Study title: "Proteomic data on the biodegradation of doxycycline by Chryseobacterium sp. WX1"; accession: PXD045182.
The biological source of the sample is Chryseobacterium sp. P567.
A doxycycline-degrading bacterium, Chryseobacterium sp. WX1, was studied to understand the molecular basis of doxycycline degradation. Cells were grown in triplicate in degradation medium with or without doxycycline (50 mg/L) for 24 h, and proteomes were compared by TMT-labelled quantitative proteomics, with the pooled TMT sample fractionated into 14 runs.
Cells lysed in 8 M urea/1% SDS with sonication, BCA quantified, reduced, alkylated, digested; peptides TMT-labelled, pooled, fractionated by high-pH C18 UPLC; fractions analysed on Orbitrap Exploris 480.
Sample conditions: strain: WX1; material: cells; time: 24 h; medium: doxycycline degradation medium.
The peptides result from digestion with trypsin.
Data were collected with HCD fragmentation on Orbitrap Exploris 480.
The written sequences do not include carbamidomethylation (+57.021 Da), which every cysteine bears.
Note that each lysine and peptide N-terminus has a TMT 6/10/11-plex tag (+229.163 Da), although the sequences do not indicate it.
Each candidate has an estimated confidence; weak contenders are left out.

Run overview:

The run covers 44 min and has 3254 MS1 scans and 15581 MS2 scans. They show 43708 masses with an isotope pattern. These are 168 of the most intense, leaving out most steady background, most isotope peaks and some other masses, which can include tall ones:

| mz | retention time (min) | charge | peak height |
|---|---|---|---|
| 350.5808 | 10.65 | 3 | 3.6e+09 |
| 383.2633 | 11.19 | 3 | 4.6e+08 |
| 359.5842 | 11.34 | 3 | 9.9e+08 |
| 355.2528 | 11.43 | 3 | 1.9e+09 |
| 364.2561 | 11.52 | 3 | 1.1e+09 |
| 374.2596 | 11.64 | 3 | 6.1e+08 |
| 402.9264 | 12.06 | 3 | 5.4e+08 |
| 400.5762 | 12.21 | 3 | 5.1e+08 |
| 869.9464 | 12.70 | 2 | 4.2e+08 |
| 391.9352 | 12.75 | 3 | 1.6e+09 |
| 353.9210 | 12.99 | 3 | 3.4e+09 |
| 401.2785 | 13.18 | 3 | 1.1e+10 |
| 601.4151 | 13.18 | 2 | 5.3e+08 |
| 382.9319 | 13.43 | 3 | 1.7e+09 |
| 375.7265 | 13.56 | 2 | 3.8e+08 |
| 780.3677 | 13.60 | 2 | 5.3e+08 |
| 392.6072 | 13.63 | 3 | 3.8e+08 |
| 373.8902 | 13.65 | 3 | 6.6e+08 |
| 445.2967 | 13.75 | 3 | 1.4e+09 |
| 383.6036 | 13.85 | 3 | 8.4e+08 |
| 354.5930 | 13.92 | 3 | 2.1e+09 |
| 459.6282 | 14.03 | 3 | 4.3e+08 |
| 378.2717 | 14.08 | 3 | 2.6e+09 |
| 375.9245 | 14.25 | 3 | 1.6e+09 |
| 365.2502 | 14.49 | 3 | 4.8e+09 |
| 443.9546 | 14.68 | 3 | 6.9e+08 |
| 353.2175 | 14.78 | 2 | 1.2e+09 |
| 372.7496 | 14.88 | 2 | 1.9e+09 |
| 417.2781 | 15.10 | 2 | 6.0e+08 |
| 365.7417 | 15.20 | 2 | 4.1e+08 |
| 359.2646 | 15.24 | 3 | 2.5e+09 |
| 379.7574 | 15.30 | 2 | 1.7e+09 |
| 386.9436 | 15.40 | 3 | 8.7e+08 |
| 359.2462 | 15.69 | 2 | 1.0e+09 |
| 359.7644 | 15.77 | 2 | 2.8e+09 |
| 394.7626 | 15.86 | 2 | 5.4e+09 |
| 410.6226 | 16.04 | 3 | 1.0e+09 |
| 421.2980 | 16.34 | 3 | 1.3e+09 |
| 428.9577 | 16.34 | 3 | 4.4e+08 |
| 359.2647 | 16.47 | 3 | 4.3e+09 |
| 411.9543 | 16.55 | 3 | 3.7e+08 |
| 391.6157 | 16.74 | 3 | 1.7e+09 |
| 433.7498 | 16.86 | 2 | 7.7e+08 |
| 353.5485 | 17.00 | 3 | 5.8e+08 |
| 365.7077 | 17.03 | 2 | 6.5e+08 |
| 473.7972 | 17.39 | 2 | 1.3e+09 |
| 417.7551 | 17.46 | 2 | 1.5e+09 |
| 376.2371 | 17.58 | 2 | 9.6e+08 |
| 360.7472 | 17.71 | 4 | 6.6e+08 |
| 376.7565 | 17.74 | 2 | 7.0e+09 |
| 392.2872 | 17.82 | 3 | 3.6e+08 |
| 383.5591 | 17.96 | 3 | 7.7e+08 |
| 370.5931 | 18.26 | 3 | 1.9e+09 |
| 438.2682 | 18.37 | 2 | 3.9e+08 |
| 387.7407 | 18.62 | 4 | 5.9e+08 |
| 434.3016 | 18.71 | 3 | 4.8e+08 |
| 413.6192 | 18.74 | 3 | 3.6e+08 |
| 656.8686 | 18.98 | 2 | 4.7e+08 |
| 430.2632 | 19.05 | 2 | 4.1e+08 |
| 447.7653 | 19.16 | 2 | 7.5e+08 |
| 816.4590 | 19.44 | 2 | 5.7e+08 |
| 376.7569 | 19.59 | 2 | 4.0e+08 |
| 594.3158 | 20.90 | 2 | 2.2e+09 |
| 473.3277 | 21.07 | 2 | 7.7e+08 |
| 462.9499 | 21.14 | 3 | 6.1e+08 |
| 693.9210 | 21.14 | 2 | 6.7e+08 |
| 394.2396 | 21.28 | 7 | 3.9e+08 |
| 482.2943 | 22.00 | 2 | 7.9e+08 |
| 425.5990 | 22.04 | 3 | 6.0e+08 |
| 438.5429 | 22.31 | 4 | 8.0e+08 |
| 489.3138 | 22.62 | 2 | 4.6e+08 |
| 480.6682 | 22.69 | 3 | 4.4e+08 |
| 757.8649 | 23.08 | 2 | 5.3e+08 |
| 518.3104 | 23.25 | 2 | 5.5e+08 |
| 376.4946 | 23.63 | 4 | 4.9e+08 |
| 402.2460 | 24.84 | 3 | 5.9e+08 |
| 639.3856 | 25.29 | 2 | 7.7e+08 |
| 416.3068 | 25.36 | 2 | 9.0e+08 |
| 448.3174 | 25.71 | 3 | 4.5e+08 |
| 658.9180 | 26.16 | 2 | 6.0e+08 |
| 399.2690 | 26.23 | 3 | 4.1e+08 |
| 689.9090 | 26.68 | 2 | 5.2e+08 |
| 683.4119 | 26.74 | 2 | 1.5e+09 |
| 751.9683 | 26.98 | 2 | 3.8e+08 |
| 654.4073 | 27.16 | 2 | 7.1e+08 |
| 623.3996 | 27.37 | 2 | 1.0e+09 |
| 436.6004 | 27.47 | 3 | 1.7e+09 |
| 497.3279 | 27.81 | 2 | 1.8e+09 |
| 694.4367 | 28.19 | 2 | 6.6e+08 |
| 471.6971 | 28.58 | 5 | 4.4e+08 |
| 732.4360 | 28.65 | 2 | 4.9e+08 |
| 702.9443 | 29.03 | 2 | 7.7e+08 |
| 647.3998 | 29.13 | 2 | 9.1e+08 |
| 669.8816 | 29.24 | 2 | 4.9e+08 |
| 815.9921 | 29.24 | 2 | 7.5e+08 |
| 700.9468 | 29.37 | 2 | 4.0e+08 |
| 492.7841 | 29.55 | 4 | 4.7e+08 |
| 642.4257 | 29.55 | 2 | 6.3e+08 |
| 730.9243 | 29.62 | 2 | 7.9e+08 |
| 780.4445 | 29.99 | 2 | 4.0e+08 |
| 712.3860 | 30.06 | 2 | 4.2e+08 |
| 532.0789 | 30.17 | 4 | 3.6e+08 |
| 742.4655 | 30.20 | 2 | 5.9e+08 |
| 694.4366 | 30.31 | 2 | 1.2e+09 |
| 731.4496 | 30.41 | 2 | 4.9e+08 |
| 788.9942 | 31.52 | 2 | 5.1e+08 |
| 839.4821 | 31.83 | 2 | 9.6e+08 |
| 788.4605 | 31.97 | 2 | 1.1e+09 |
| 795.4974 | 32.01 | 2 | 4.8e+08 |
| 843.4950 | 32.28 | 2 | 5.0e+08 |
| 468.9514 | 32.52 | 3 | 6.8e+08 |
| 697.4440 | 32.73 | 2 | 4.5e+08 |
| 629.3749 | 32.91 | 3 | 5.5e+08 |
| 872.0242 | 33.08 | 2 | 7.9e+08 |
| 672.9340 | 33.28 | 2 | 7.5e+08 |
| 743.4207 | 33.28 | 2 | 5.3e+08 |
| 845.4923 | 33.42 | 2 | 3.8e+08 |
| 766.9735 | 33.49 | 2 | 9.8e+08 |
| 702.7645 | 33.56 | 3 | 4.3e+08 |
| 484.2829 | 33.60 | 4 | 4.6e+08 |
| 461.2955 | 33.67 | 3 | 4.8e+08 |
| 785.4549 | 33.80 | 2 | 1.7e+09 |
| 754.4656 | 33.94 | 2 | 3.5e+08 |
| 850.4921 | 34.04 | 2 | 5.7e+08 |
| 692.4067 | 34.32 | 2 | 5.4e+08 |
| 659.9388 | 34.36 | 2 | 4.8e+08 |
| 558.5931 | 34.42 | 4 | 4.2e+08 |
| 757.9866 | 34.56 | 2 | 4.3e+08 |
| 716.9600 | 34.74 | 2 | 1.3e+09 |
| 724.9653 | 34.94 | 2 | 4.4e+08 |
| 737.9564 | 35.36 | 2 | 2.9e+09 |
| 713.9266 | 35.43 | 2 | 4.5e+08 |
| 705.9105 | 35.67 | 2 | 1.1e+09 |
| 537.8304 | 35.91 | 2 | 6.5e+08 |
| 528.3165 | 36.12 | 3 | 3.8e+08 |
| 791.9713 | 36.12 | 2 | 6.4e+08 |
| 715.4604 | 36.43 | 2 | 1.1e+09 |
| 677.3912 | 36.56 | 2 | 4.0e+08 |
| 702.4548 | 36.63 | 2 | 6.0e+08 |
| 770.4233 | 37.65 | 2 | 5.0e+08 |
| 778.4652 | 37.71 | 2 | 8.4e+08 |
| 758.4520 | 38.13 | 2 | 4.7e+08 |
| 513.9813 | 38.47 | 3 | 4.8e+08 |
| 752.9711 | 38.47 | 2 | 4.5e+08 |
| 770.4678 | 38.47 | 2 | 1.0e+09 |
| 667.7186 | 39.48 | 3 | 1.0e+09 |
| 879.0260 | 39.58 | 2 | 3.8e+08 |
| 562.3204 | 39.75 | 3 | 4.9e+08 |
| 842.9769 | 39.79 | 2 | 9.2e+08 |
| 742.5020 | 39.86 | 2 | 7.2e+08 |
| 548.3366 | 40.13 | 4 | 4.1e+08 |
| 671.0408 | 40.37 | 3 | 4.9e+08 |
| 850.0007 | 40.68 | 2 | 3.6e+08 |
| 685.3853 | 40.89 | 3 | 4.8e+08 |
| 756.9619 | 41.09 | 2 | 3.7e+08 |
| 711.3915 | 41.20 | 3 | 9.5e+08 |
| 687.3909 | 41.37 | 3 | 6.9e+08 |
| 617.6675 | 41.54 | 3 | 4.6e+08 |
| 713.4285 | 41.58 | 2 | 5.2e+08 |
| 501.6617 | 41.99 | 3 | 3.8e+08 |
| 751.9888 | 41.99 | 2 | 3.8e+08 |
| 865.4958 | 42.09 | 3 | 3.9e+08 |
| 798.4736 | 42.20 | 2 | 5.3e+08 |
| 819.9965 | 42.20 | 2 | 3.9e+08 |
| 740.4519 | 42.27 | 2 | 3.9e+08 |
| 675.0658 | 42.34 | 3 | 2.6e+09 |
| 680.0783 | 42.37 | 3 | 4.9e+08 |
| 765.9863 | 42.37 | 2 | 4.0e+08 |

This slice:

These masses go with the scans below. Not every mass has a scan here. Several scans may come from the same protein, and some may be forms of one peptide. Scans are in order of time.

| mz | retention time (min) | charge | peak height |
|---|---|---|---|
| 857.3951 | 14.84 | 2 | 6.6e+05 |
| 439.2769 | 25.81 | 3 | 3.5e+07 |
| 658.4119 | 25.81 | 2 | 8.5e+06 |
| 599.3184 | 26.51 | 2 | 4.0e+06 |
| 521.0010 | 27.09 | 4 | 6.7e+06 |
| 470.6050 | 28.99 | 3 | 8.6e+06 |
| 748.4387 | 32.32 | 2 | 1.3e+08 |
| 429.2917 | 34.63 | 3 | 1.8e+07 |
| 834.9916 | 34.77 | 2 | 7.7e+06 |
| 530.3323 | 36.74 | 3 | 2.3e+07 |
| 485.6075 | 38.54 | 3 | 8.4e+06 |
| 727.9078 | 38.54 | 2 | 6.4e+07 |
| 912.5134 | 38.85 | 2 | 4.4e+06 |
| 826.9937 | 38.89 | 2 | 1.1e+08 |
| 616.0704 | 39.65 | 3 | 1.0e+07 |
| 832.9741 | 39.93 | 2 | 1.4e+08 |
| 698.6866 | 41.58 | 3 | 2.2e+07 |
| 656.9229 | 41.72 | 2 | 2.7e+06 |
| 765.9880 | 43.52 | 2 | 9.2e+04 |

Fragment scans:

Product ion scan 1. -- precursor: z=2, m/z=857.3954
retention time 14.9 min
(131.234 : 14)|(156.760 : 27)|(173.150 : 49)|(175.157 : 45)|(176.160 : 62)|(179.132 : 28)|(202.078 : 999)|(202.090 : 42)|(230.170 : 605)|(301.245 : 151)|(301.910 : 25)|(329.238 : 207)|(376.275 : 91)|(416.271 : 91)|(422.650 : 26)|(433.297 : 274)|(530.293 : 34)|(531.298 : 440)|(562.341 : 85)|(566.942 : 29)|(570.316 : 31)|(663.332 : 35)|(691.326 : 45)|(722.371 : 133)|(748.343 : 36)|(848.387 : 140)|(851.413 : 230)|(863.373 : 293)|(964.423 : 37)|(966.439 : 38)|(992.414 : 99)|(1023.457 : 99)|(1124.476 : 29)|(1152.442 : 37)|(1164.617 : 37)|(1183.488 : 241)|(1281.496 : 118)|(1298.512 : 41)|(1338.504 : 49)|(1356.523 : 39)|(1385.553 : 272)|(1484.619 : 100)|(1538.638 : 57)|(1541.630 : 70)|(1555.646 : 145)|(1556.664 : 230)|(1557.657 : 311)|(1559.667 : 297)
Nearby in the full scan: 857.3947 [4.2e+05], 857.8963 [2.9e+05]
What each peak is: y1 +K = 376.275, y2 +G = 433.297, y3 +E = 562.341, y4 +C = 722.371, y5 +E = 851.413, y6 +D = 966.439, y7 +G = 1023.457, y8 +C = 1183.488, y9 +D = 1298.512, y10 +S = 1385.553, b1 +V = 329.238, b2 +S = 416.271, b3 +D = 531.298, b4 +C = 691.326, b5 +G = 748.343, b6 +D = 863.373, b7 +E = 992.414, b8 +C = 1152.442, b9 +E = 1281.496, b10 +G = 1338.504, a1 = 301.245, a4 = 663.332, a7 = 964.423, precursor-H2O++ = 848.387, cleaved tag = 230.170
Best candidate: VSDCGDECEGK, probability 0.99
From: VCBS repeat-containing protein (EU348_09460, A0A411DU47, Chryseobacterium indologenes)

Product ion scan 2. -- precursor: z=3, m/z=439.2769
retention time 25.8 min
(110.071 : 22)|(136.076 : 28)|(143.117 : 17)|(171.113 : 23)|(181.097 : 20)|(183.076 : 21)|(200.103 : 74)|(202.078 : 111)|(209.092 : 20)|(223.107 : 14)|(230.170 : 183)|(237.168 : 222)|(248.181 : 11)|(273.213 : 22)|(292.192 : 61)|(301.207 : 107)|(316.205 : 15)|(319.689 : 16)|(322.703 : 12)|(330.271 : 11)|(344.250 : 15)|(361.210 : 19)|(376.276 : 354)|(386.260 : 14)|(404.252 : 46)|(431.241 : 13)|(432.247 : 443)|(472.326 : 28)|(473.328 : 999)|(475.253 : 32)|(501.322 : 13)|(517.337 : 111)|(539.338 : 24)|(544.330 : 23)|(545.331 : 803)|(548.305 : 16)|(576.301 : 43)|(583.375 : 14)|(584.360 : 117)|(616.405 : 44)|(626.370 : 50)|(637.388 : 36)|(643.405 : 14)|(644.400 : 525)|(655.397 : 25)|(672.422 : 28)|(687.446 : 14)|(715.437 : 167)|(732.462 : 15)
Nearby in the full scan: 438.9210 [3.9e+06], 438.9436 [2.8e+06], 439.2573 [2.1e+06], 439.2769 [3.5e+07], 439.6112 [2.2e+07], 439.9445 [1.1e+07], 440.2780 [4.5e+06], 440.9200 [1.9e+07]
What each peak is: y1 +K = 376.276, y2 +P = 473.328, y2++ = 237.168, y4 +AQ = 672.422, b1 +A = 301.207, b2 +M = 432.247, b3 +I = 545.331, b4 +V = 644.400, b5 +A = 715.437, y3-H2O = 583.375, y3-NH3 = 584.360, y4-NH3 = 655.397, a1 = 273.213, a2 = 404.252, a3 = 517.337, a4 = 616.405, a5 = 687.446, int VA-CO = 143.117, int VA = 171.113, int AQ = 200.103, cleaved tag = 230.170
Best candidate: AMIVAQPK, probability 0.99
From: Transcription termination factor Rho (rho, A0AAD0YY88, Chryseobacterium indologenes)

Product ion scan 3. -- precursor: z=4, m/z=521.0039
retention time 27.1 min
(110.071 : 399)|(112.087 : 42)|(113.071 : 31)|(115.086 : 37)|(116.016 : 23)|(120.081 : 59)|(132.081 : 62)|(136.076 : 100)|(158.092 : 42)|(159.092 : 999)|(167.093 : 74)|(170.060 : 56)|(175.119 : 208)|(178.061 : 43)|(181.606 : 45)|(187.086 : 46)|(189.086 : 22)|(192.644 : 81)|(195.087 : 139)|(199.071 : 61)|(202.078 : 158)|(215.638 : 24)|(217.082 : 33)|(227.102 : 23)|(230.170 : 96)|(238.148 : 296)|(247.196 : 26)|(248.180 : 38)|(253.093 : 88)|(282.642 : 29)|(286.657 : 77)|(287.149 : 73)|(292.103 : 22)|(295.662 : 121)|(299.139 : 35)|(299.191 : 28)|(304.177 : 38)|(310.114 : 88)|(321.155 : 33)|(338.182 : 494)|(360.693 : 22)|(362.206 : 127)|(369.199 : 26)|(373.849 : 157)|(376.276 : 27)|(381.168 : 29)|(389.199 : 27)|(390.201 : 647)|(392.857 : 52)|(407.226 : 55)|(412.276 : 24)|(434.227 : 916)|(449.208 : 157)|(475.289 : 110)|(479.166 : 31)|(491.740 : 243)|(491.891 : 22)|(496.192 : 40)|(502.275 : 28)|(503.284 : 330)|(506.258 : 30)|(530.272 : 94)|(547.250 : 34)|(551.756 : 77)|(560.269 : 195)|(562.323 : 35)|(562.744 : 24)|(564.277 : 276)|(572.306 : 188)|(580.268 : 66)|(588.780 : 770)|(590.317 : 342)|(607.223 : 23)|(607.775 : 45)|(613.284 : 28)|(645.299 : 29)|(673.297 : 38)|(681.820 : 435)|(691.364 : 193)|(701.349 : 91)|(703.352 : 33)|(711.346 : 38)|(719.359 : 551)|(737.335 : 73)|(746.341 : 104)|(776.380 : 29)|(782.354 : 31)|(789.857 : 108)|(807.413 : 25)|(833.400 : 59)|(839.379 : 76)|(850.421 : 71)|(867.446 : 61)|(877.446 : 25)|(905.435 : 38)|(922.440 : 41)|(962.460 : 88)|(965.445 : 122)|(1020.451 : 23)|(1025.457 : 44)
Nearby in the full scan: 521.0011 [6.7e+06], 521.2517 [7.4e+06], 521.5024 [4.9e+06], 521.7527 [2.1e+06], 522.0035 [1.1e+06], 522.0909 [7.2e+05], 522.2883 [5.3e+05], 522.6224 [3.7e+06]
What each peak is: y1 +R = 175.119, y2 +Y = 338.182, y4 +PE = 564.277, y4++ = 282.642, y5++ +R = 360.693, y6 +F = 867.446, y6++ = 434.227, y7++ +D = 491.740, y8++ +H = 560.269, y8+++ = 373.849, y9++ +G = 588.780, y9+++ = 392.857, y10++ +W = 681.820, y11++ +E = 746.341, y12++ +S = 789.857, b1 +C = 390.201, b2 +I = 503.284, b3 +S = 590.317, b4 +E = 719.359, b5 +W = 905.435, b6 +G = 962.460, b8++ +HD = 607.775, y1-NH3 = 158.092, y2-NH3 = 321.155, y4-NH3 = 547.250, y5-NH3 = 703.352, y6-NH3 = 850.421, y7-NH3 = 965.445, y8-NH3++ = 551.756, y9-NH3++ = 580.268, y11-H2O++ = 737.335, b3-H2O = 572.306, b4-H2O = 701.349, a1 = 362.206, a2 = 475.289, a3 = 562.323, a4 = 691.364, a5 = 877.446, int GH-CO = 167.093, int SE-CO = 189.086, int GH = 195.087, int SE-H2O = 199.071, int SE = 217.082, int PE = 227.102, int HD = 253.093, int FR = 304.177, int GHD = 310.114, int WGH = 381.168, int WGHD = 496.192, int FRPE = 530.272, immonium H = 110.071, immonium R-NH3 = 112.087, immonium F = 120.081, immonium Y = 136.076, immonium W = 159.092, cleaved tag = 230.170
Best candidate: CISEWGHDFRPEYR, probability 0.99
From: DNA helicase RecQ (recQ, A0A411DQB4, Chryseobacterium indologenes)

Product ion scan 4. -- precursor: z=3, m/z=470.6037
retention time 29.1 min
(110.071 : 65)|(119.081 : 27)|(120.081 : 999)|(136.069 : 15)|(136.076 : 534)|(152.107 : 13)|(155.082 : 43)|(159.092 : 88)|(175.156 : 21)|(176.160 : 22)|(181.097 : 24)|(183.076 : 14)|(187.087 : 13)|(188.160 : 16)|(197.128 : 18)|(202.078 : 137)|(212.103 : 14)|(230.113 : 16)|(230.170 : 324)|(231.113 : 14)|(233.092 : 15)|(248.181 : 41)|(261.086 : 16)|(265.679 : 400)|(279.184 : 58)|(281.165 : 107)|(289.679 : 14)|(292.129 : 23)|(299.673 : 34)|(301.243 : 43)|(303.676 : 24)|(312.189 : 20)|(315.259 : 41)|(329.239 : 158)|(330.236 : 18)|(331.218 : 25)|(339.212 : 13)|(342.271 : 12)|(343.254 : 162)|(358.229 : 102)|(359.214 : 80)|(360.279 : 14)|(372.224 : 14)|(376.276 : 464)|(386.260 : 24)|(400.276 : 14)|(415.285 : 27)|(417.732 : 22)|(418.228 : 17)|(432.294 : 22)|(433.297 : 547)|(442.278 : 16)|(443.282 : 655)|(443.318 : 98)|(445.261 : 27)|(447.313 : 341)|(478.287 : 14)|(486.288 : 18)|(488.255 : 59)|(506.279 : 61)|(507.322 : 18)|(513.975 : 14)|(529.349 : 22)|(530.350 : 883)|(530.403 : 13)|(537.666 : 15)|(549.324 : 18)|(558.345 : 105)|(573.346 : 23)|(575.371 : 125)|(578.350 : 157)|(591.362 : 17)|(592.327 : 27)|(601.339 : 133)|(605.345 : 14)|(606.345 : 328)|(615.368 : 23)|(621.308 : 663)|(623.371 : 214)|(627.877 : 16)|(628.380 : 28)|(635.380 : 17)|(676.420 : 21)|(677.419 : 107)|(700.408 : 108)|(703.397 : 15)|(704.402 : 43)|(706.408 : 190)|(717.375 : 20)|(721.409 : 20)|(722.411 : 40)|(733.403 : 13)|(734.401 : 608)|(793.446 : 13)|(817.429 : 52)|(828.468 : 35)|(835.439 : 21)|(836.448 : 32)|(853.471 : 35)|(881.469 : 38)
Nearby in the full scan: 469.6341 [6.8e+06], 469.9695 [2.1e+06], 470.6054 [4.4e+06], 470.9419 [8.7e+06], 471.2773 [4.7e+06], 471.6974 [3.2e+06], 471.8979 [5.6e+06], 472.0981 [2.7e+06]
What each peak is: y1 +K = 376.276, y2 +A = 447.313, y3 +Q = 575.371, y4 +T = 676.420, b1 +E = 359.214, b2 +F = 506.279, b3 +D = 621.308, b5 +LT = 835.439, y3-NH3 = 558.345, b5-H2O = 817.429, a1 = 331.218, a2 = 478.287, immonium F = 120.081, cleaved tag = 230.170
Best candidate: EFDLTQAK, probability 0.90
From: DNA helicase RecQ (recQ, A0A411DQB4, Chryseobacterium indologenes)

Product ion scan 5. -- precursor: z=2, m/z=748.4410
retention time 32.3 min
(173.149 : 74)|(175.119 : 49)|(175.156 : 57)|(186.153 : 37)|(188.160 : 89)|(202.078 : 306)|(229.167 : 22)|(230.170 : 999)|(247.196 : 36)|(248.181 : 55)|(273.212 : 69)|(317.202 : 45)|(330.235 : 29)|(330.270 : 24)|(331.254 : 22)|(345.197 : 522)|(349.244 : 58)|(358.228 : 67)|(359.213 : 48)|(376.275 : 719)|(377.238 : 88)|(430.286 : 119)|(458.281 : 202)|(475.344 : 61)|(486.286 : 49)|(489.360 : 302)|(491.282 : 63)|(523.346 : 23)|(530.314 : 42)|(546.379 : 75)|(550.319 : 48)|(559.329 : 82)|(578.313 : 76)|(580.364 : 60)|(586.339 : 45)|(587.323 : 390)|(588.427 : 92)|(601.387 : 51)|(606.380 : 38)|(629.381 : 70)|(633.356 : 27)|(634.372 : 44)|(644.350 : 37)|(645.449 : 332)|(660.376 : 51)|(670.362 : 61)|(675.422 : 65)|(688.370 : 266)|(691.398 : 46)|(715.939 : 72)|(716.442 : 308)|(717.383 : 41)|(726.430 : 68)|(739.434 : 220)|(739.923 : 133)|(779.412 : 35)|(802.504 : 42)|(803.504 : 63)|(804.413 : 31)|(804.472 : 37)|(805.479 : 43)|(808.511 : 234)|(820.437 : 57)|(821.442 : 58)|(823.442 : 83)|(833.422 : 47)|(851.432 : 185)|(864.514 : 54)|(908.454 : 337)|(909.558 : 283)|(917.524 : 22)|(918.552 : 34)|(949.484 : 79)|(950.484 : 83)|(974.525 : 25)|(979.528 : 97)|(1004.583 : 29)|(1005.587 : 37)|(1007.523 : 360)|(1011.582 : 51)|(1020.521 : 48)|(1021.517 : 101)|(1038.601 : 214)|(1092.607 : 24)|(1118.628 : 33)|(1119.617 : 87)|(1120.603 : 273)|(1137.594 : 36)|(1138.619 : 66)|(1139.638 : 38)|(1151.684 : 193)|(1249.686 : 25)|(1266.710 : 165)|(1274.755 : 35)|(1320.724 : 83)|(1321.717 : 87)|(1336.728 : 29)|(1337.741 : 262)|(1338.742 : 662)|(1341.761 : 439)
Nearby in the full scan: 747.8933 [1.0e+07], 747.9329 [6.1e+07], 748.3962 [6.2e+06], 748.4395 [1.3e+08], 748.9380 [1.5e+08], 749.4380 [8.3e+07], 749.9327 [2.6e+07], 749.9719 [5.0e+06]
What each peak is: y1 +K = 376.275, y2 +I = 489.360, y3 +V = 588.427, y4 +G = 645.449, y5 +Y = 808.511, y6 +T = 909.558, y7 +E = 1038.601, y8 +I = 1151.684, b1 +D = 345.197, b2 +I = 458.281, b3 +E = 587.323, b4 +T = 688.370, b5 +Y = 851.432, b6 +G = 908.454, b7 +V = 1007.523, b8 +I = 1120.603, b4-H2O = 670.362, b5-H2O = 833.422, a1 = 317.202, a2 = 430.286, a3 = 559.329, a4 = 660.376, a5 = 823.442, a7 = 979.528, a8 = 1092.607, precursor-H2O++ = 739.434, precursor-NH3++ = 739.923, cleaved tag = 230.170
Best candidate: DIETYGVIK, probability 0.50; else DIETYGVLK, probability 0.50
From: DNA helicase RecQ (recQ, A0A411DQB4, Chryseobacterium indologenes)

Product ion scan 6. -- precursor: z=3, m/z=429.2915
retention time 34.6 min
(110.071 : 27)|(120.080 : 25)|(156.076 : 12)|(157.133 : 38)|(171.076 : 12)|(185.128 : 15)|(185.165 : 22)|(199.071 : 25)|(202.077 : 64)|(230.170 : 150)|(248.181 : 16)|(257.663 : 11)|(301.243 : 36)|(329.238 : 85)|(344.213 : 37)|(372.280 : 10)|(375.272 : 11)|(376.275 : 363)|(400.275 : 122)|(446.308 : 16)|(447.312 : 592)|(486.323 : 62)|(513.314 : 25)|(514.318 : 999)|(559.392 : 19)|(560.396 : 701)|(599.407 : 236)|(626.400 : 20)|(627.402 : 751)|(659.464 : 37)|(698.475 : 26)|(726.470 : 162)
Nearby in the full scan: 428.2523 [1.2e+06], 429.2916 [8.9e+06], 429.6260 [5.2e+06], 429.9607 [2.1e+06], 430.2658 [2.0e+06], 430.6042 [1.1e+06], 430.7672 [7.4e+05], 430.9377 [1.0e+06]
What each peak is: y1 +K = 376.275, y2 +A = 447.312, y3 +L = 560.396, y4 +V = 659.464, b1 +V = 329.238, b2 +A = 400.275, b3 +N = 514.318, b4 +L = 627.402, b5 +V = 726.470, a1 = 301.243, a2 = 372.280, a3 = 486.323, a4 = 599.407, a5 = 698.475, int LA-CO = 157.133, int LA = 185.128, cleaved tag = 230.170
Best candidate: VANLVLAK, probability 0.99
From: Transcription termination factor Rho (rho, A0AAD0YY88, Chryseobacterium indologenes)

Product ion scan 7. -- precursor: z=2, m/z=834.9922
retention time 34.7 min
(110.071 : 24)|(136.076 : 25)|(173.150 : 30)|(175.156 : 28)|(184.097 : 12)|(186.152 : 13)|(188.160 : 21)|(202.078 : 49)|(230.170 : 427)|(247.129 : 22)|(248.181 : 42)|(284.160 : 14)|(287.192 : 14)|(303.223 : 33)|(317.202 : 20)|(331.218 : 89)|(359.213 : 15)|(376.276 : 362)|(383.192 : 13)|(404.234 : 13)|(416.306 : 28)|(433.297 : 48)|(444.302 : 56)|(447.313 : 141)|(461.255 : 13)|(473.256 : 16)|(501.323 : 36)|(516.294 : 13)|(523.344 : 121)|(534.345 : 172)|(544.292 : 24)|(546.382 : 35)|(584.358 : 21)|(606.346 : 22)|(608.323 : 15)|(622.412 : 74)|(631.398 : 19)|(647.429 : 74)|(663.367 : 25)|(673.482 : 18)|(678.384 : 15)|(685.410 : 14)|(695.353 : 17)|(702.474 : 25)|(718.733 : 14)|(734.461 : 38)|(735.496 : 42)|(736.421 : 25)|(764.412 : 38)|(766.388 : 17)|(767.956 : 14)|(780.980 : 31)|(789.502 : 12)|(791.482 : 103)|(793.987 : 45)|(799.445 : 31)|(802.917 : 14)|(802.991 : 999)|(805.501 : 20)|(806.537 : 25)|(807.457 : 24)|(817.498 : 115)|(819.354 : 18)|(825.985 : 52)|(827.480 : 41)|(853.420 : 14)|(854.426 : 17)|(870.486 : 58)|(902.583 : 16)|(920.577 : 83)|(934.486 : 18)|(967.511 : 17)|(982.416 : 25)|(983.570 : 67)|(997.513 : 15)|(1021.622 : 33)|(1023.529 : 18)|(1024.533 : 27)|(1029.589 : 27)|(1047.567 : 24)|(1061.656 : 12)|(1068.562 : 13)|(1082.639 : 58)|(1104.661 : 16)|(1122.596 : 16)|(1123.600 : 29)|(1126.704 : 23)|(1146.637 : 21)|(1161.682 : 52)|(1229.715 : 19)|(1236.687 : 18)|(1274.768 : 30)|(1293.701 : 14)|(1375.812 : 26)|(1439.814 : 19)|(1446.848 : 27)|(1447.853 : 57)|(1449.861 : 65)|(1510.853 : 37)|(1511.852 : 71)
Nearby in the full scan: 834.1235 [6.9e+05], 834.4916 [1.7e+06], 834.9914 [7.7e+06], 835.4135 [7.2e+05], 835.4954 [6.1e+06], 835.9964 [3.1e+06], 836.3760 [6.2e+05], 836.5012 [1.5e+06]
What each peak is: y1 +K = 376.276, y2 +F = 523.344, y3 +V = 622.412, y4 +L = 735.496, y5 +A = 806.537, y6 +N = 920.577, y7 +T = 1021.622, b1 +T = 331.218, b2 +L = 444.302, b3 +G = 501.323, b7 = 934.486, b8 +L = 1047.567, b9 +V = 1146.637, b10 +F = 1293.701, y5-NH3 = 789.502, y8-CH4SO = 1104.661, y9-CH4SO = 1161.682, y10-CH4SO = 1274.768, b4-CH4SO = 584.358, b5-CH4SO = 685.410, b6-CH4SO = 799.445, b7-CH4SO = 870.486, b8-CH4SO = 983.570, b9-CH4SO = 1082.639, b10-CH4SO = 1229.715, a1 = 303.223, a2 = 416.306, precursor-CH4SO++ = 802.991, precursor-H2O++ = 825.985, cleaved tag = 230.170
Best candidate: TLGM(+15.99)TNALVFK, probability 0.99
From: DNA helicase RecQ (recQ, A0A411DQB4, Chryseobacterium indologenes)

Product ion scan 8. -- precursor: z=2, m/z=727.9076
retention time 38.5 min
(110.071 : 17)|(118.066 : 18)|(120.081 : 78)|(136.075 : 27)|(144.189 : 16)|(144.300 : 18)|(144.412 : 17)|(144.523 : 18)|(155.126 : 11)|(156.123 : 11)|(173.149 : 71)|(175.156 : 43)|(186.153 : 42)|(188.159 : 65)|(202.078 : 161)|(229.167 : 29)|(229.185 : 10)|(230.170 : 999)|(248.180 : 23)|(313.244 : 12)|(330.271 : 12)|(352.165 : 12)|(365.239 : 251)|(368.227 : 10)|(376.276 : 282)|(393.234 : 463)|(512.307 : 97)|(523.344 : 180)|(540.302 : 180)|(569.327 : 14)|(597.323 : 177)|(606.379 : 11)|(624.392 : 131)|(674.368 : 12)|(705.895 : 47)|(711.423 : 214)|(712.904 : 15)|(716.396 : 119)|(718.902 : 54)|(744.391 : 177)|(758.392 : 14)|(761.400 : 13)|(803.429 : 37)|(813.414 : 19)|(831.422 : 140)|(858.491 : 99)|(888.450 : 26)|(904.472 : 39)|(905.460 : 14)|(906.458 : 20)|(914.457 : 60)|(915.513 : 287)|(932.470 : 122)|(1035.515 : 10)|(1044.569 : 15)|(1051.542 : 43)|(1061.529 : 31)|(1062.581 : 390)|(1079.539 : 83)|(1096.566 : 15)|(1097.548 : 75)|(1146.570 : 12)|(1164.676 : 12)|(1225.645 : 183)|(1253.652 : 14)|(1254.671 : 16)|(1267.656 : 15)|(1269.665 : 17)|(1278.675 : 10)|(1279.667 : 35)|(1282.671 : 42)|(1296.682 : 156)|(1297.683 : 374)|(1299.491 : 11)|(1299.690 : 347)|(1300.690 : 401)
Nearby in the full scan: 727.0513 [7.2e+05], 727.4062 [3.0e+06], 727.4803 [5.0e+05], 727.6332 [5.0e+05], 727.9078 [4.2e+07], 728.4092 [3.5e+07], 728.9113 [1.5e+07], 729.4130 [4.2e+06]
What each peak is: y1 +K = 376.276, y2 +F = 523.344, y3 +T = 624.392, y4 +S = 711.423, y5 +F = 858.491, y6 +G = 915.513, y7 +F = 1062.581, b1 +Y = 393.234, b2 +F = 540.302, b3 +G = 597.323, b4 +F = 744.391, b5 +S = 831.422, b6 +T = 932.470, b7 +F = 1079.539, y3-H2O = 606.379, y7-H2O = 1044.569, b5-H2O = 813.414, b6-H2O = 914.457, b7-H2O = 1061.529, a1 = 365.239, a2 = 512.307, a3 = 569.327, a4 = 716.396, a5 = 803.429, a6 = 904.472, a7 = 1051.542, precursor-H2O++ = 718.902, int FGF = 352.165, immonium F = 120.081, immonium Y = 136.075, cleaved tag = 230.170
Best candidate: YFGFSTFK, probability 0.99
From: DNA helicase RecQ (recQ, A0A411DQB4, Chryseobacterium indologenes)

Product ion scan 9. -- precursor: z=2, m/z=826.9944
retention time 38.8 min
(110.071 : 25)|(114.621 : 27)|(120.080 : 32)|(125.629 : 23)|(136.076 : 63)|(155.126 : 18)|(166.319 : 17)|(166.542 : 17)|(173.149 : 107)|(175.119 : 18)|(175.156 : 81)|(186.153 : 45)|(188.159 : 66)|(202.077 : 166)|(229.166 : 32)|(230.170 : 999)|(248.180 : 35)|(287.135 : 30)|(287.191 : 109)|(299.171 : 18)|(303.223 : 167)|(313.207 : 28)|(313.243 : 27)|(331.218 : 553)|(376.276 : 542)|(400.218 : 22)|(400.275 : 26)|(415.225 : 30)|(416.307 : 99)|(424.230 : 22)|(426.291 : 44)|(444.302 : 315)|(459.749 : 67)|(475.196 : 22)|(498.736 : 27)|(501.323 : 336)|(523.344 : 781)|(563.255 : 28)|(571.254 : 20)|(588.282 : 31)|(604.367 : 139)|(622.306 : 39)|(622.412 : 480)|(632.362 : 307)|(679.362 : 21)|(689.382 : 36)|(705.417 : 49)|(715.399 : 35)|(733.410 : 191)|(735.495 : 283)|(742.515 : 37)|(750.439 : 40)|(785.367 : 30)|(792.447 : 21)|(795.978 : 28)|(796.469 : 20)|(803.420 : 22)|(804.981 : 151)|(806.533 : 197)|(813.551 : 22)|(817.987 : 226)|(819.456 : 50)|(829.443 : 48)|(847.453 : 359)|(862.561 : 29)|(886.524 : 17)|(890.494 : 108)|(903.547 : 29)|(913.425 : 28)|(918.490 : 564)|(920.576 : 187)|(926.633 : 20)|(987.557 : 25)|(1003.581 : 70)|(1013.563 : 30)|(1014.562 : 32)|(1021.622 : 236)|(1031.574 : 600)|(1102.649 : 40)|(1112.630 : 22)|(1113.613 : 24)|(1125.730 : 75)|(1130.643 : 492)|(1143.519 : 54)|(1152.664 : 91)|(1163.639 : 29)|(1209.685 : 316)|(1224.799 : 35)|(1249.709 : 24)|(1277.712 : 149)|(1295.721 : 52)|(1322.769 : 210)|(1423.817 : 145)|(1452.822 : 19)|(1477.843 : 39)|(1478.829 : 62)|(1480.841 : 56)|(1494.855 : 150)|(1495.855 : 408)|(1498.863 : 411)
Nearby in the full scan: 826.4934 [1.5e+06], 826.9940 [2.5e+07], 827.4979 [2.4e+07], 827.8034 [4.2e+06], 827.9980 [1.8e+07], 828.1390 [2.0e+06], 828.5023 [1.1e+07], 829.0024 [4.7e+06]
Against scan 7, the neutral mass is about 16.00 Da lighter. Recurring here: that scan's b3, y1, y2, y3, y4, y5, y6 and y7. Shifted by that mass: scan 7's b7 to 918.490, b8 to 1031.574, b9 to 1130.643, b10 to 1277.712.
What each peak is: y1 +K = 376.276, y2 +F = 523.344, y3 +V = 622.412, y4 +L = 735.495, y5 +A = 806.533, y6 +N = 920.576, y7 +T = 1021.622, y8 +M = 1152.664, y9 +G = 1209.685, y10 +L = 1322.769, b1 +T = 331.218, b2 +L = 444.302, b3 +G = 501.323, b4 +M = 632.362, b5 +T = 733.410, b6 +N = 847.453, b7 +A = 918.490, b8 +L = 1031.574, b9 +V = 1130.643, b10 +F = 1277.712, y6-NH3 = 903.547, b2-H2O = 426.291, b5-H2O = 715.399, b6-H2O = 829.443, b8-H2O = 1013.563, b9-H2O = 1112.630, b9-NH3 = 1113.613, a1 = 303.223, a2 = 416.307, a4 = 604.367, a5 = 705.417, a6 = 819.456, a7 = 890.494, a8 = 1003.581, a9 = 1102.649, a10 = 1249.709, precursor-H2O++ = 817.987, int TNA = 287.135, int NAL = 299.171, int TNAL = 400.218, immonium F = 120.080, cleaved tag = 230.170, b8-H2O M+1 = 1014.562
Best candidate: TLGMTNALVFK, probability 0.99
From: DNA helicase RecQ (recQ, A0A411DQB4, Chryseobacterium indologenes)

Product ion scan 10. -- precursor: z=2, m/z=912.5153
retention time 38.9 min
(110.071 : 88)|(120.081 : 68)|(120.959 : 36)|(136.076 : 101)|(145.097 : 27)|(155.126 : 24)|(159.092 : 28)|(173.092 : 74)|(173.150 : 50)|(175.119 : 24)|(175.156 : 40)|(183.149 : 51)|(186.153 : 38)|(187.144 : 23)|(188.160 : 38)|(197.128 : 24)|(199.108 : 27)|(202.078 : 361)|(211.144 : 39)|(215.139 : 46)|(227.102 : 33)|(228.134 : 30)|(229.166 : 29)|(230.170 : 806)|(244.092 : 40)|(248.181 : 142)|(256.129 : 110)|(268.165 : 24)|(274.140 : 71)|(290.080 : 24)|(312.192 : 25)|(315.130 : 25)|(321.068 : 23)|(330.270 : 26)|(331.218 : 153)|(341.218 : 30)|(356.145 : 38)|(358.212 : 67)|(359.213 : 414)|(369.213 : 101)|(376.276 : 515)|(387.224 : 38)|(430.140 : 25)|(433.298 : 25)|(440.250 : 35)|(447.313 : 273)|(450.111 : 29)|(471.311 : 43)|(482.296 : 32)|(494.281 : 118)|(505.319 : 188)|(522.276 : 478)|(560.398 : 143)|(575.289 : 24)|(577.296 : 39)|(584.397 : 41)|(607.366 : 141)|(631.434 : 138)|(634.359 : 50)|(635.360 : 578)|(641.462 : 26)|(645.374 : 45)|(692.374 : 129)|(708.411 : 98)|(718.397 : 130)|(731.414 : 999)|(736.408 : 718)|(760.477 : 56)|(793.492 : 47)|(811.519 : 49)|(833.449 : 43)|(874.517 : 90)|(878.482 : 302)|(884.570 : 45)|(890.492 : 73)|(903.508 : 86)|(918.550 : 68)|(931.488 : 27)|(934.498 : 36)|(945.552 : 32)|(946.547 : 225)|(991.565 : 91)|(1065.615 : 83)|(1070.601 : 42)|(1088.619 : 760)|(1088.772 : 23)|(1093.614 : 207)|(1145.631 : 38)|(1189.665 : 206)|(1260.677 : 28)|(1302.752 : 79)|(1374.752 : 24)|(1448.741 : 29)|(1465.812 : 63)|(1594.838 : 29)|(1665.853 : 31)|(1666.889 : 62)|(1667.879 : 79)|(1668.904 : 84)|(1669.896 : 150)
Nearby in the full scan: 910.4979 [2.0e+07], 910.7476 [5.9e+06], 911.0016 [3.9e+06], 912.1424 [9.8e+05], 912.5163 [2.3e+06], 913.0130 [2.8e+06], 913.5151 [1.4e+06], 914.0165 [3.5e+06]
What each peak is: y1 +K = 376.276, y2 +E = 505.319, y3 +E = 634.359, y4 +P = 731.414, y5 +F = 878.482, y6 +L = 991.565, y7 +P = 1088.619, y8 +T = 1189.665, y9 +L = 1302.752, y10 +Y = 1465.812, b1 +E = 359.213, b2 +Y = 522.276, b3 +L = 635.360, b4 +T = 736.408, b6 +PL = 946.547, b7 +F = 1093.614, b10 +PEE = 1448.741, y7-H2O = 1070.601, b4-H2O = 718.397, a1 = 331.218, a2 = 494.281, a3 = 607.366, a4 = 708.411, a6 = 918.550, a7 = 1065.615, precursor-H2O++ = 903.508, int PL-CO = 183.149, int LT-CO = 187.144, int LT-H2O = 197.128, int TP = 199.108, int PL = 211.144, int LT = 215.139, int PE = 227.102, int LTP = 312.192, int PEE = 356.145, int PLF = 358.212, immonium F = 120.081, immonium Y = 136.076, cleaved tag = 230.170
Best candidate: EYLTPLFPEEK, probability 0.99
From: Transcription termination factor Rho (rho, A0AAD0YY88, Chryseobacterium indologenes)

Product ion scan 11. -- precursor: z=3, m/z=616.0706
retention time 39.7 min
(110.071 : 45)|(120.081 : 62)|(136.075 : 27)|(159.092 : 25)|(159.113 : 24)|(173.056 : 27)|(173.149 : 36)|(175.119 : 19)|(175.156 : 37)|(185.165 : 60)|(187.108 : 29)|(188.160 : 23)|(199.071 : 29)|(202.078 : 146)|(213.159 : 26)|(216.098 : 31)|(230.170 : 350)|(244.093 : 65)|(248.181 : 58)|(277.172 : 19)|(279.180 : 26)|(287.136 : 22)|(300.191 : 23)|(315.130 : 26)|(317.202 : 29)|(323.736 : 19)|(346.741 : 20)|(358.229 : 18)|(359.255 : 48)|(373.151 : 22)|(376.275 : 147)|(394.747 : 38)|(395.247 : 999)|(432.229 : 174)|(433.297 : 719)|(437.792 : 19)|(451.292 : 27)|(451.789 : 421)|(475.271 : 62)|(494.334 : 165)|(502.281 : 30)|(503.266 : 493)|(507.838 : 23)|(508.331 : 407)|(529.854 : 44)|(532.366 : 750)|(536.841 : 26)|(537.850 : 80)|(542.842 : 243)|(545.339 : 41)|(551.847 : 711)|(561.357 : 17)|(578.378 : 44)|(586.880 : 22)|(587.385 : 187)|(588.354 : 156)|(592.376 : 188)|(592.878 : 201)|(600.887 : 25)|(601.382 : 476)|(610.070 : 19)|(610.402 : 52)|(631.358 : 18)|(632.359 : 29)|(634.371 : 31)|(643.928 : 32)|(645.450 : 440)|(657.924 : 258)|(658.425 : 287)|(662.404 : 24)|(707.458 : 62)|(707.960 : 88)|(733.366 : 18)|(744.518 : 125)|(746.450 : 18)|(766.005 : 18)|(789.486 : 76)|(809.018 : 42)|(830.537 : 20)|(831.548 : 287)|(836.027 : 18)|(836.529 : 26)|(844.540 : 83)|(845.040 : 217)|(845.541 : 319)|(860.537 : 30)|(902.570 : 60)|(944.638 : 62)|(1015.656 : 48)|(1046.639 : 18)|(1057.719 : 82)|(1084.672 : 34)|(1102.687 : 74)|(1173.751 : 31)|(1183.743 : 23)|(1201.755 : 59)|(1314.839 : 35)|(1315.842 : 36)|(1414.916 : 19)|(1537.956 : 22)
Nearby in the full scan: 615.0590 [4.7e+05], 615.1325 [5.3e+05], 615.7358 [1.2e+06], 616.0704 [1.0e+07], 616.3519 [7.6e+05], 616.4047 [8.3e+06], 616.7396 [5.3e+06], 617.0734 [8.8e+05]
What each peak is: y1 +K = 376.275, y2 +G = 433.297, y3 +V = 532.366, y4 +I = 645.450, y5 +V = 744.518, y6 +S = 831.548, y7 +I = 944.638, y8 +L = 1057.719, y9++ +D = 586.880, b1 +S = 317.202, b3 +KD = 789.486, b3++ = 395.247, b4 +L = 902.570, b4++ = 451.789, b5 +I = 1015.656, b5++ = 508.331, b6 +S = 1102.687, b6++ = 551.847, b7 +V = 1201.755, b7++ = 601.382, b8 +I = 1314.839, b8++ = 657.924, b9++ +V = 707.458, b6-H2O = 1084.672, b6-H2O++ = 542.842, b7-H2O = 1183.743, b7-H2O++ = 592.376, precursor-H2O+++ = 610.070, precursor-NH3+++ = 610.402, int SV-CO = 159.113, int VI-CO = 185.165, int SV = 187.108, int VI = 213.159, int ISV = 300.191, cleaved tag = 230.170, b7-H2O++ M+1 = 592.878, b8++ M+1 = 658.425, b9++ M+1 = 707.960, b8 M+1 = 1315.842
Best candidate: SKDLISVIVGK, probability 0.99
From: DNA helicase RecQ (recQ, A0A411DQB4, Chryseobacterium indologenes)

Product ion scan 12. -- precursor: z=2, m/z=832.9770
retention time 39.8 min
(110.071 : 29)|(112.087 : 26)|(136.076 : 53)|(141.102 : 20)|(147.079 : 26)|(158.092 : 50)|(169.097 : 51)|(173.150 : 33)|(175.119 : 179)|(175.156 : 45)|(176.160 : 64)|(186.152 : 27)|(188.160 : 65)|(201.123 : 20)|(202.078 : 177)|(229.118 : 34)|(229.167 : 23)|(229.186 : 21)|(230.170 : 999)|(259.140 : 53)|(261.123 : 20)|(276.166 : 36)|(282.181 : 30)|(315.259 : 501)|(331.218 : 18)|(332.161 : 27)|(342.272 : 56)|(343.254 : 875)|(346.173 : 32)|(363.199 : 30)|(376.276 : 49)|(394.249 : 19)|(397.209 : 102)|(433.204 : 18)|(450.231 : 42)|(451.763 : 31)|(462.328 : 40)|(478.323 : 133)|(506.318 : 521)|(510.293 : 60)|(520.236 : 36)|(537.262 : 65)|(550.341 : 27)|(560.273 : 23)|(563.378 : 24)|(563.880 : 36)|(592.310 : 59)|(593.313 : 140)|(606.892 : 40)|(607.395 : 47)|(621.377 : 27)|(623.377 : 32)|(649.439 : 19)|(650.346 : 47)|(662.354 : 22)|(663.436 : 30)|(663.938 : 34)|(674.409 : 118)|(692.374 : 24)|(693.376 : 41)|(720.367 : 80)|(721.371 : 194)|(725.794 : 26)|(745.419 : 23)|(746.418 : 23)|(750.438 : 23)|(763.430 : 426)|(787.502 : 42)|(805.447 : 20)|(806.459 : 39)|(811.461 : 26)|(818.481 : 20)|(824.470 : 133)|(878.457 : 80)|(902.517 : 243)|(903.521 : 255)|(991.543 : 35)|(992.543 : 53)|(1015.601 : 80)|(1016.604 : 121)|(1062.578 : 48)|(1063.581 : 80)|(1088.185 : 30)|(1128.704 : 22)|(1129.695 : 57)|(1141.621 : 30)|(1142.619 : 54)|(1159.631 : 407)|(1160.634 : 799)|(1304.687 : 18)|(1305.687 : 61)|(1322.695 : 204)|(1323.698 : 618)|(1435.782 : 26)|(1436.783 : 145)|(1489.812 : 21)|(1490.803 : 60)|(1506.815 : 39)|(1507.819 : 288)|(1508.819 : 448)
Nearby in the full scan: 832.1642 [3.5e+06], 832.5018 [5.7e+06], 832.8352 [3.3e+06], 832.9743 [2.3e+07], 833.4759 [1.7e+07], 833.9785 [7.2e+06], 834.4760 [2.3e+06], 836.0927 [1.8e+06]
What each peak is: none made
Best candidate: no reliable match

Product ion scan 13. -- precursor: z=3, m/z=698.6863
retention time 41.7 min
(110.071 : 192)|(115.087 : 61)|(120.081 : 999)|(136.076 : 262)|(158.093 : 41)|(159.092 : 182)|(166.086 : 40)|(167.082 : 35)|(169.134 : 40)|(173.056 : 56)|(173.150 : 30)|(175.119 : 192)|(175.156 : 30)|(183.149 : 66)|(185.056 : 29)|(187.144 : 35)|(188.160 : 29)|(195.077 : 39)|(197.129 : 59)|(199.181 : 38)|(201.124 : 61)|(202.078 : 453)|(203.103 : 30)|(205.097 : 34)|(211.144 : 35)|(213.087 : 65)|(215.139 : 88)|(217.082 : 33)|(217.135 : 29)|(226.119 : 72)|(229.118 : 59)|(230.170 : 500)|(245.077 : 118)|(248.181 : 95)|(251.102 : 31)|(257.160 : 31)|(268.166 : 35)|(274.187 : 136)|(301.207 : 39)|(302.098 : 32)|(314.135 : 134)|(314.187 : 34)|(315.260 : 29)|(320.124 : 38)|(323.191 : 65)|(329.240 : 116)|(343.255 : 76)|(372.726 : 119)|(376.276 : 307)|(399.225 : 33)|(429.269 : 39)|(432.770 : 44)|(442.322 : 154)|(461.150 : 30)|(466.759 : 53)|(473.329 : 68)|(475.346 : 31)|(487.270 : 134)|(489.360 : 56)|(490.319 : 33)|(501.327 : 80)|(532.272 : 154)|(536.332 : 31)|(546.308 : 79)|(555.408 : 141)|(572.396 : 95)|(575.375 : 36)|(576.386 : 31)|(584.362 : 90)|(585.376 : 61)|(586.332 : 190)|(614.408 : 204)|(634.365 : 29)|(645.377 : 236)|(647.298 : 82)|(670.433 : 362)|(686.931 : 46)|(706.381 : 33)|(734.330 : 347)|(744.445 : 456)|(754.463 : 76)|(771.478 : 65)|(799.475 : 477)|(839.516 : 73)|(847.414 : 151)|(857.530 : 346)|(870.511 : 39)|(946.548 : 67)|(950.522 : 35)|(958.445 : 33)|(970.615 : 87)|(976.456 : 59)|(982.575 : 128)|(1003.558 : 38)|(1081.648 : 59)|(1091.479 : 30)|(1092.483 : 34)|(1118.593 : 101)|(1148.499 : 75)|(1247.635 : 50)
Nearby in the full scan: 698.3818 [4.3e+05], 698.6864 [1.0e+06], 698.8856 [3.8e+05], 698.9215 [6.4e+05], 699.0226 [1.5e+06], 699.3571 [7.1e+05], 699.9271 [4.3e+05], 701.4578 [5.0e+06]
What each peak is: y1 +R = 175.119, y2 +V = 274.187, y4 +EE = 532.272, y5 +D = 647.298, y6 +S = 734.330, y7 +L = 847.414, y8 +E = 976.456, y9 +D = 1091.479, y10 +G = 1148.499, b1 +V = 329.240, b2 +L = 442.322, b3 +L = 555.408, b4 +D = 670.433, b5 +E = 799.475, b6 +F = 946.548, b7 +G = 1003.558, b8 +D = 1118.593, b9 +E = 1247.635, y1-NH3 = 158.093, y2-NH3 = 257.160, y8-H2O = 958.445, a5 = 771.478, int GDE = 302.098, int FGD = 320.124, int SDEE = 461.150, immonium F = 120.081, cleaved tag = 230.170, y9 M+1 = 1092.483
Best candidate: VLLDEFGDELSDEEVR, probability 0.99
From: DNA helicase RecQ (recQ, A0A411DQB4, Chryseobacterium indologenes)

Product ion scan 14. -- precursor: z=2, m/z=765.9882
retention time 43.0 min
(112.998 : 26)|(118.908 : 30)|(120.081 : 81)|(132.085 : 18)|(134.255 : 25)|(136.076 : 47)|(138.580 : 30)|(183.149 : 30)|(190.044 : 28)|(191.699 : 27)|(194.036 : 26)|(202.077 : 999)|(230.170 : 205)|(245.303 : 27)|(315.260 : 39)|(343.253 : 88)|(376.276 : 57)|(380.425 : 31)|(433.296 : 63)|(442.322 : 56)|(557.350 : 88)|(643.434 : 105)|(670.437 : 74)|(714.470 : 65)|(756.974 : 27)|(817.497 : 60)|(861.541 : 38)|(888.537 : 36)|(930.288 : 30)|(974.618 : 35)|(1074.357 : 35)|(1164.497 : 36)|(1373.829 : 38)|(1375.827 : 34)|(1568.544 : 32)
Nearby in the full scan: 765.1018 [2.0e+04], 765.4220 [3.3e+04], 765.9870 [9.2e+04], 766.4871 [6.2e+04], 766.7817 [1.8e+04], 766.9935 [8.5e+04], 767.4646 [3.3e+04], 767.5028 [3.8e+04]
What each peak is: y1 +K = 376.276, y2 +G = 433.296, y4 +PI = 643.434, y5 +A = 714.470, y6 +F = 861.541, y7 +L = 974.618, b1 +I = 343.253, b2 +V = 442.322, b3 +D = 557.350, b4 +L = 670.437, b5 +F = 817.497, b6 +A = 888.537, a1 = 315.260, precursor-H2O++ = 756.974, immonium F = 120.081, cleaved tag = 230.170
Best candidate: IVDLFAPIGK, probability 0.98
From: Transcription termination factor Rho (rho, A0AAD0YY88, Chryseobacterium indologenes)

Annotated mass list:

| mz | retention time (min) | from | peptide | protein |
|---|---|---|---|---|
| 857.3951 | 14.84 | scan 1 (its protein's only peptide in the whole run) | VSDCGDECEGK | VCBS repeat-containing protein (A0A411DU47) (rests on one peptide) |
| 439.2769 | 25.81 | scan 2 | AMIVAQPK | rho |
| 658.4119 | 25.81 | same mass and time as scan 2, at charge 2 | AMIVAQPK | rho |
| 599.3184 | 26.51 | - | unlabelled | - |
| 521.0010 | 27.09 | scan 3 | CISEWGHDFRPEYR | recQ |
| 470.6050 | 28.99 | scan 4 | EFDLTQAK | recQ |
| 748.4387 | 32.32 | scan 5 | DIETYGVIK (I or L uncertain) | recQ |
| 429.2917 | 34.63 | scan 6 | VANLVLAK | rho |
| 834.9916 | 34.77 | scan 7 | TLGM(+15.99)TNALVFK | recQ |
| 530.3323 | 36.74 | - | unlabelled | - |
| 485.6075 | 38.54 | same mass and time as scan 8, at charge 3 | YFGFSTFK | recQ |
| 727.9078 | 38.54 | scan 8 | YFGFSTFK | recQ |
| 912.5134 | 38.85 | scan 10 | EYLTPLFPEEK | rho |
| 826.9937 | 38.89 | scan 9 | TLGMTNALVFK | recQ |
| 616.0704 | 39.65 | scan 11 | SKDLISVIVGK | recQ |
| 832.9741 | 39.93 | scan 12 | unlabelled | - |
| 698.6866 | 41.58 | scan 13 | VLLDEFGDELSDEEVR | recQ |
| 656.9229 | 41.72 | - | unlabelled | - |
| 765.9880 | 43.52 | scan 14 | IVDLFAPIGK | rho |

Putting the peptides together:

- Scans 2, 6, 10 and 14: 4 peptides of Transcription termination factor Rho (rho, A0AAD0YY88, Chryseobacterium indologenes). These scans cover residues 325-335, 349-358, 362-369 and 430-437 of its 606 residues.
- Scans 3, 4, 5, 7, 8, 9, 11 and 13: 7 peptides of DNA helicase RecQ (recQ, A0A411DQB4, Chryseobacterium indologenes). These scans cover residues 15-22, 148-161, 193-203, 433-443, 486-494, 518-525 and 707-722 of its 734 residues.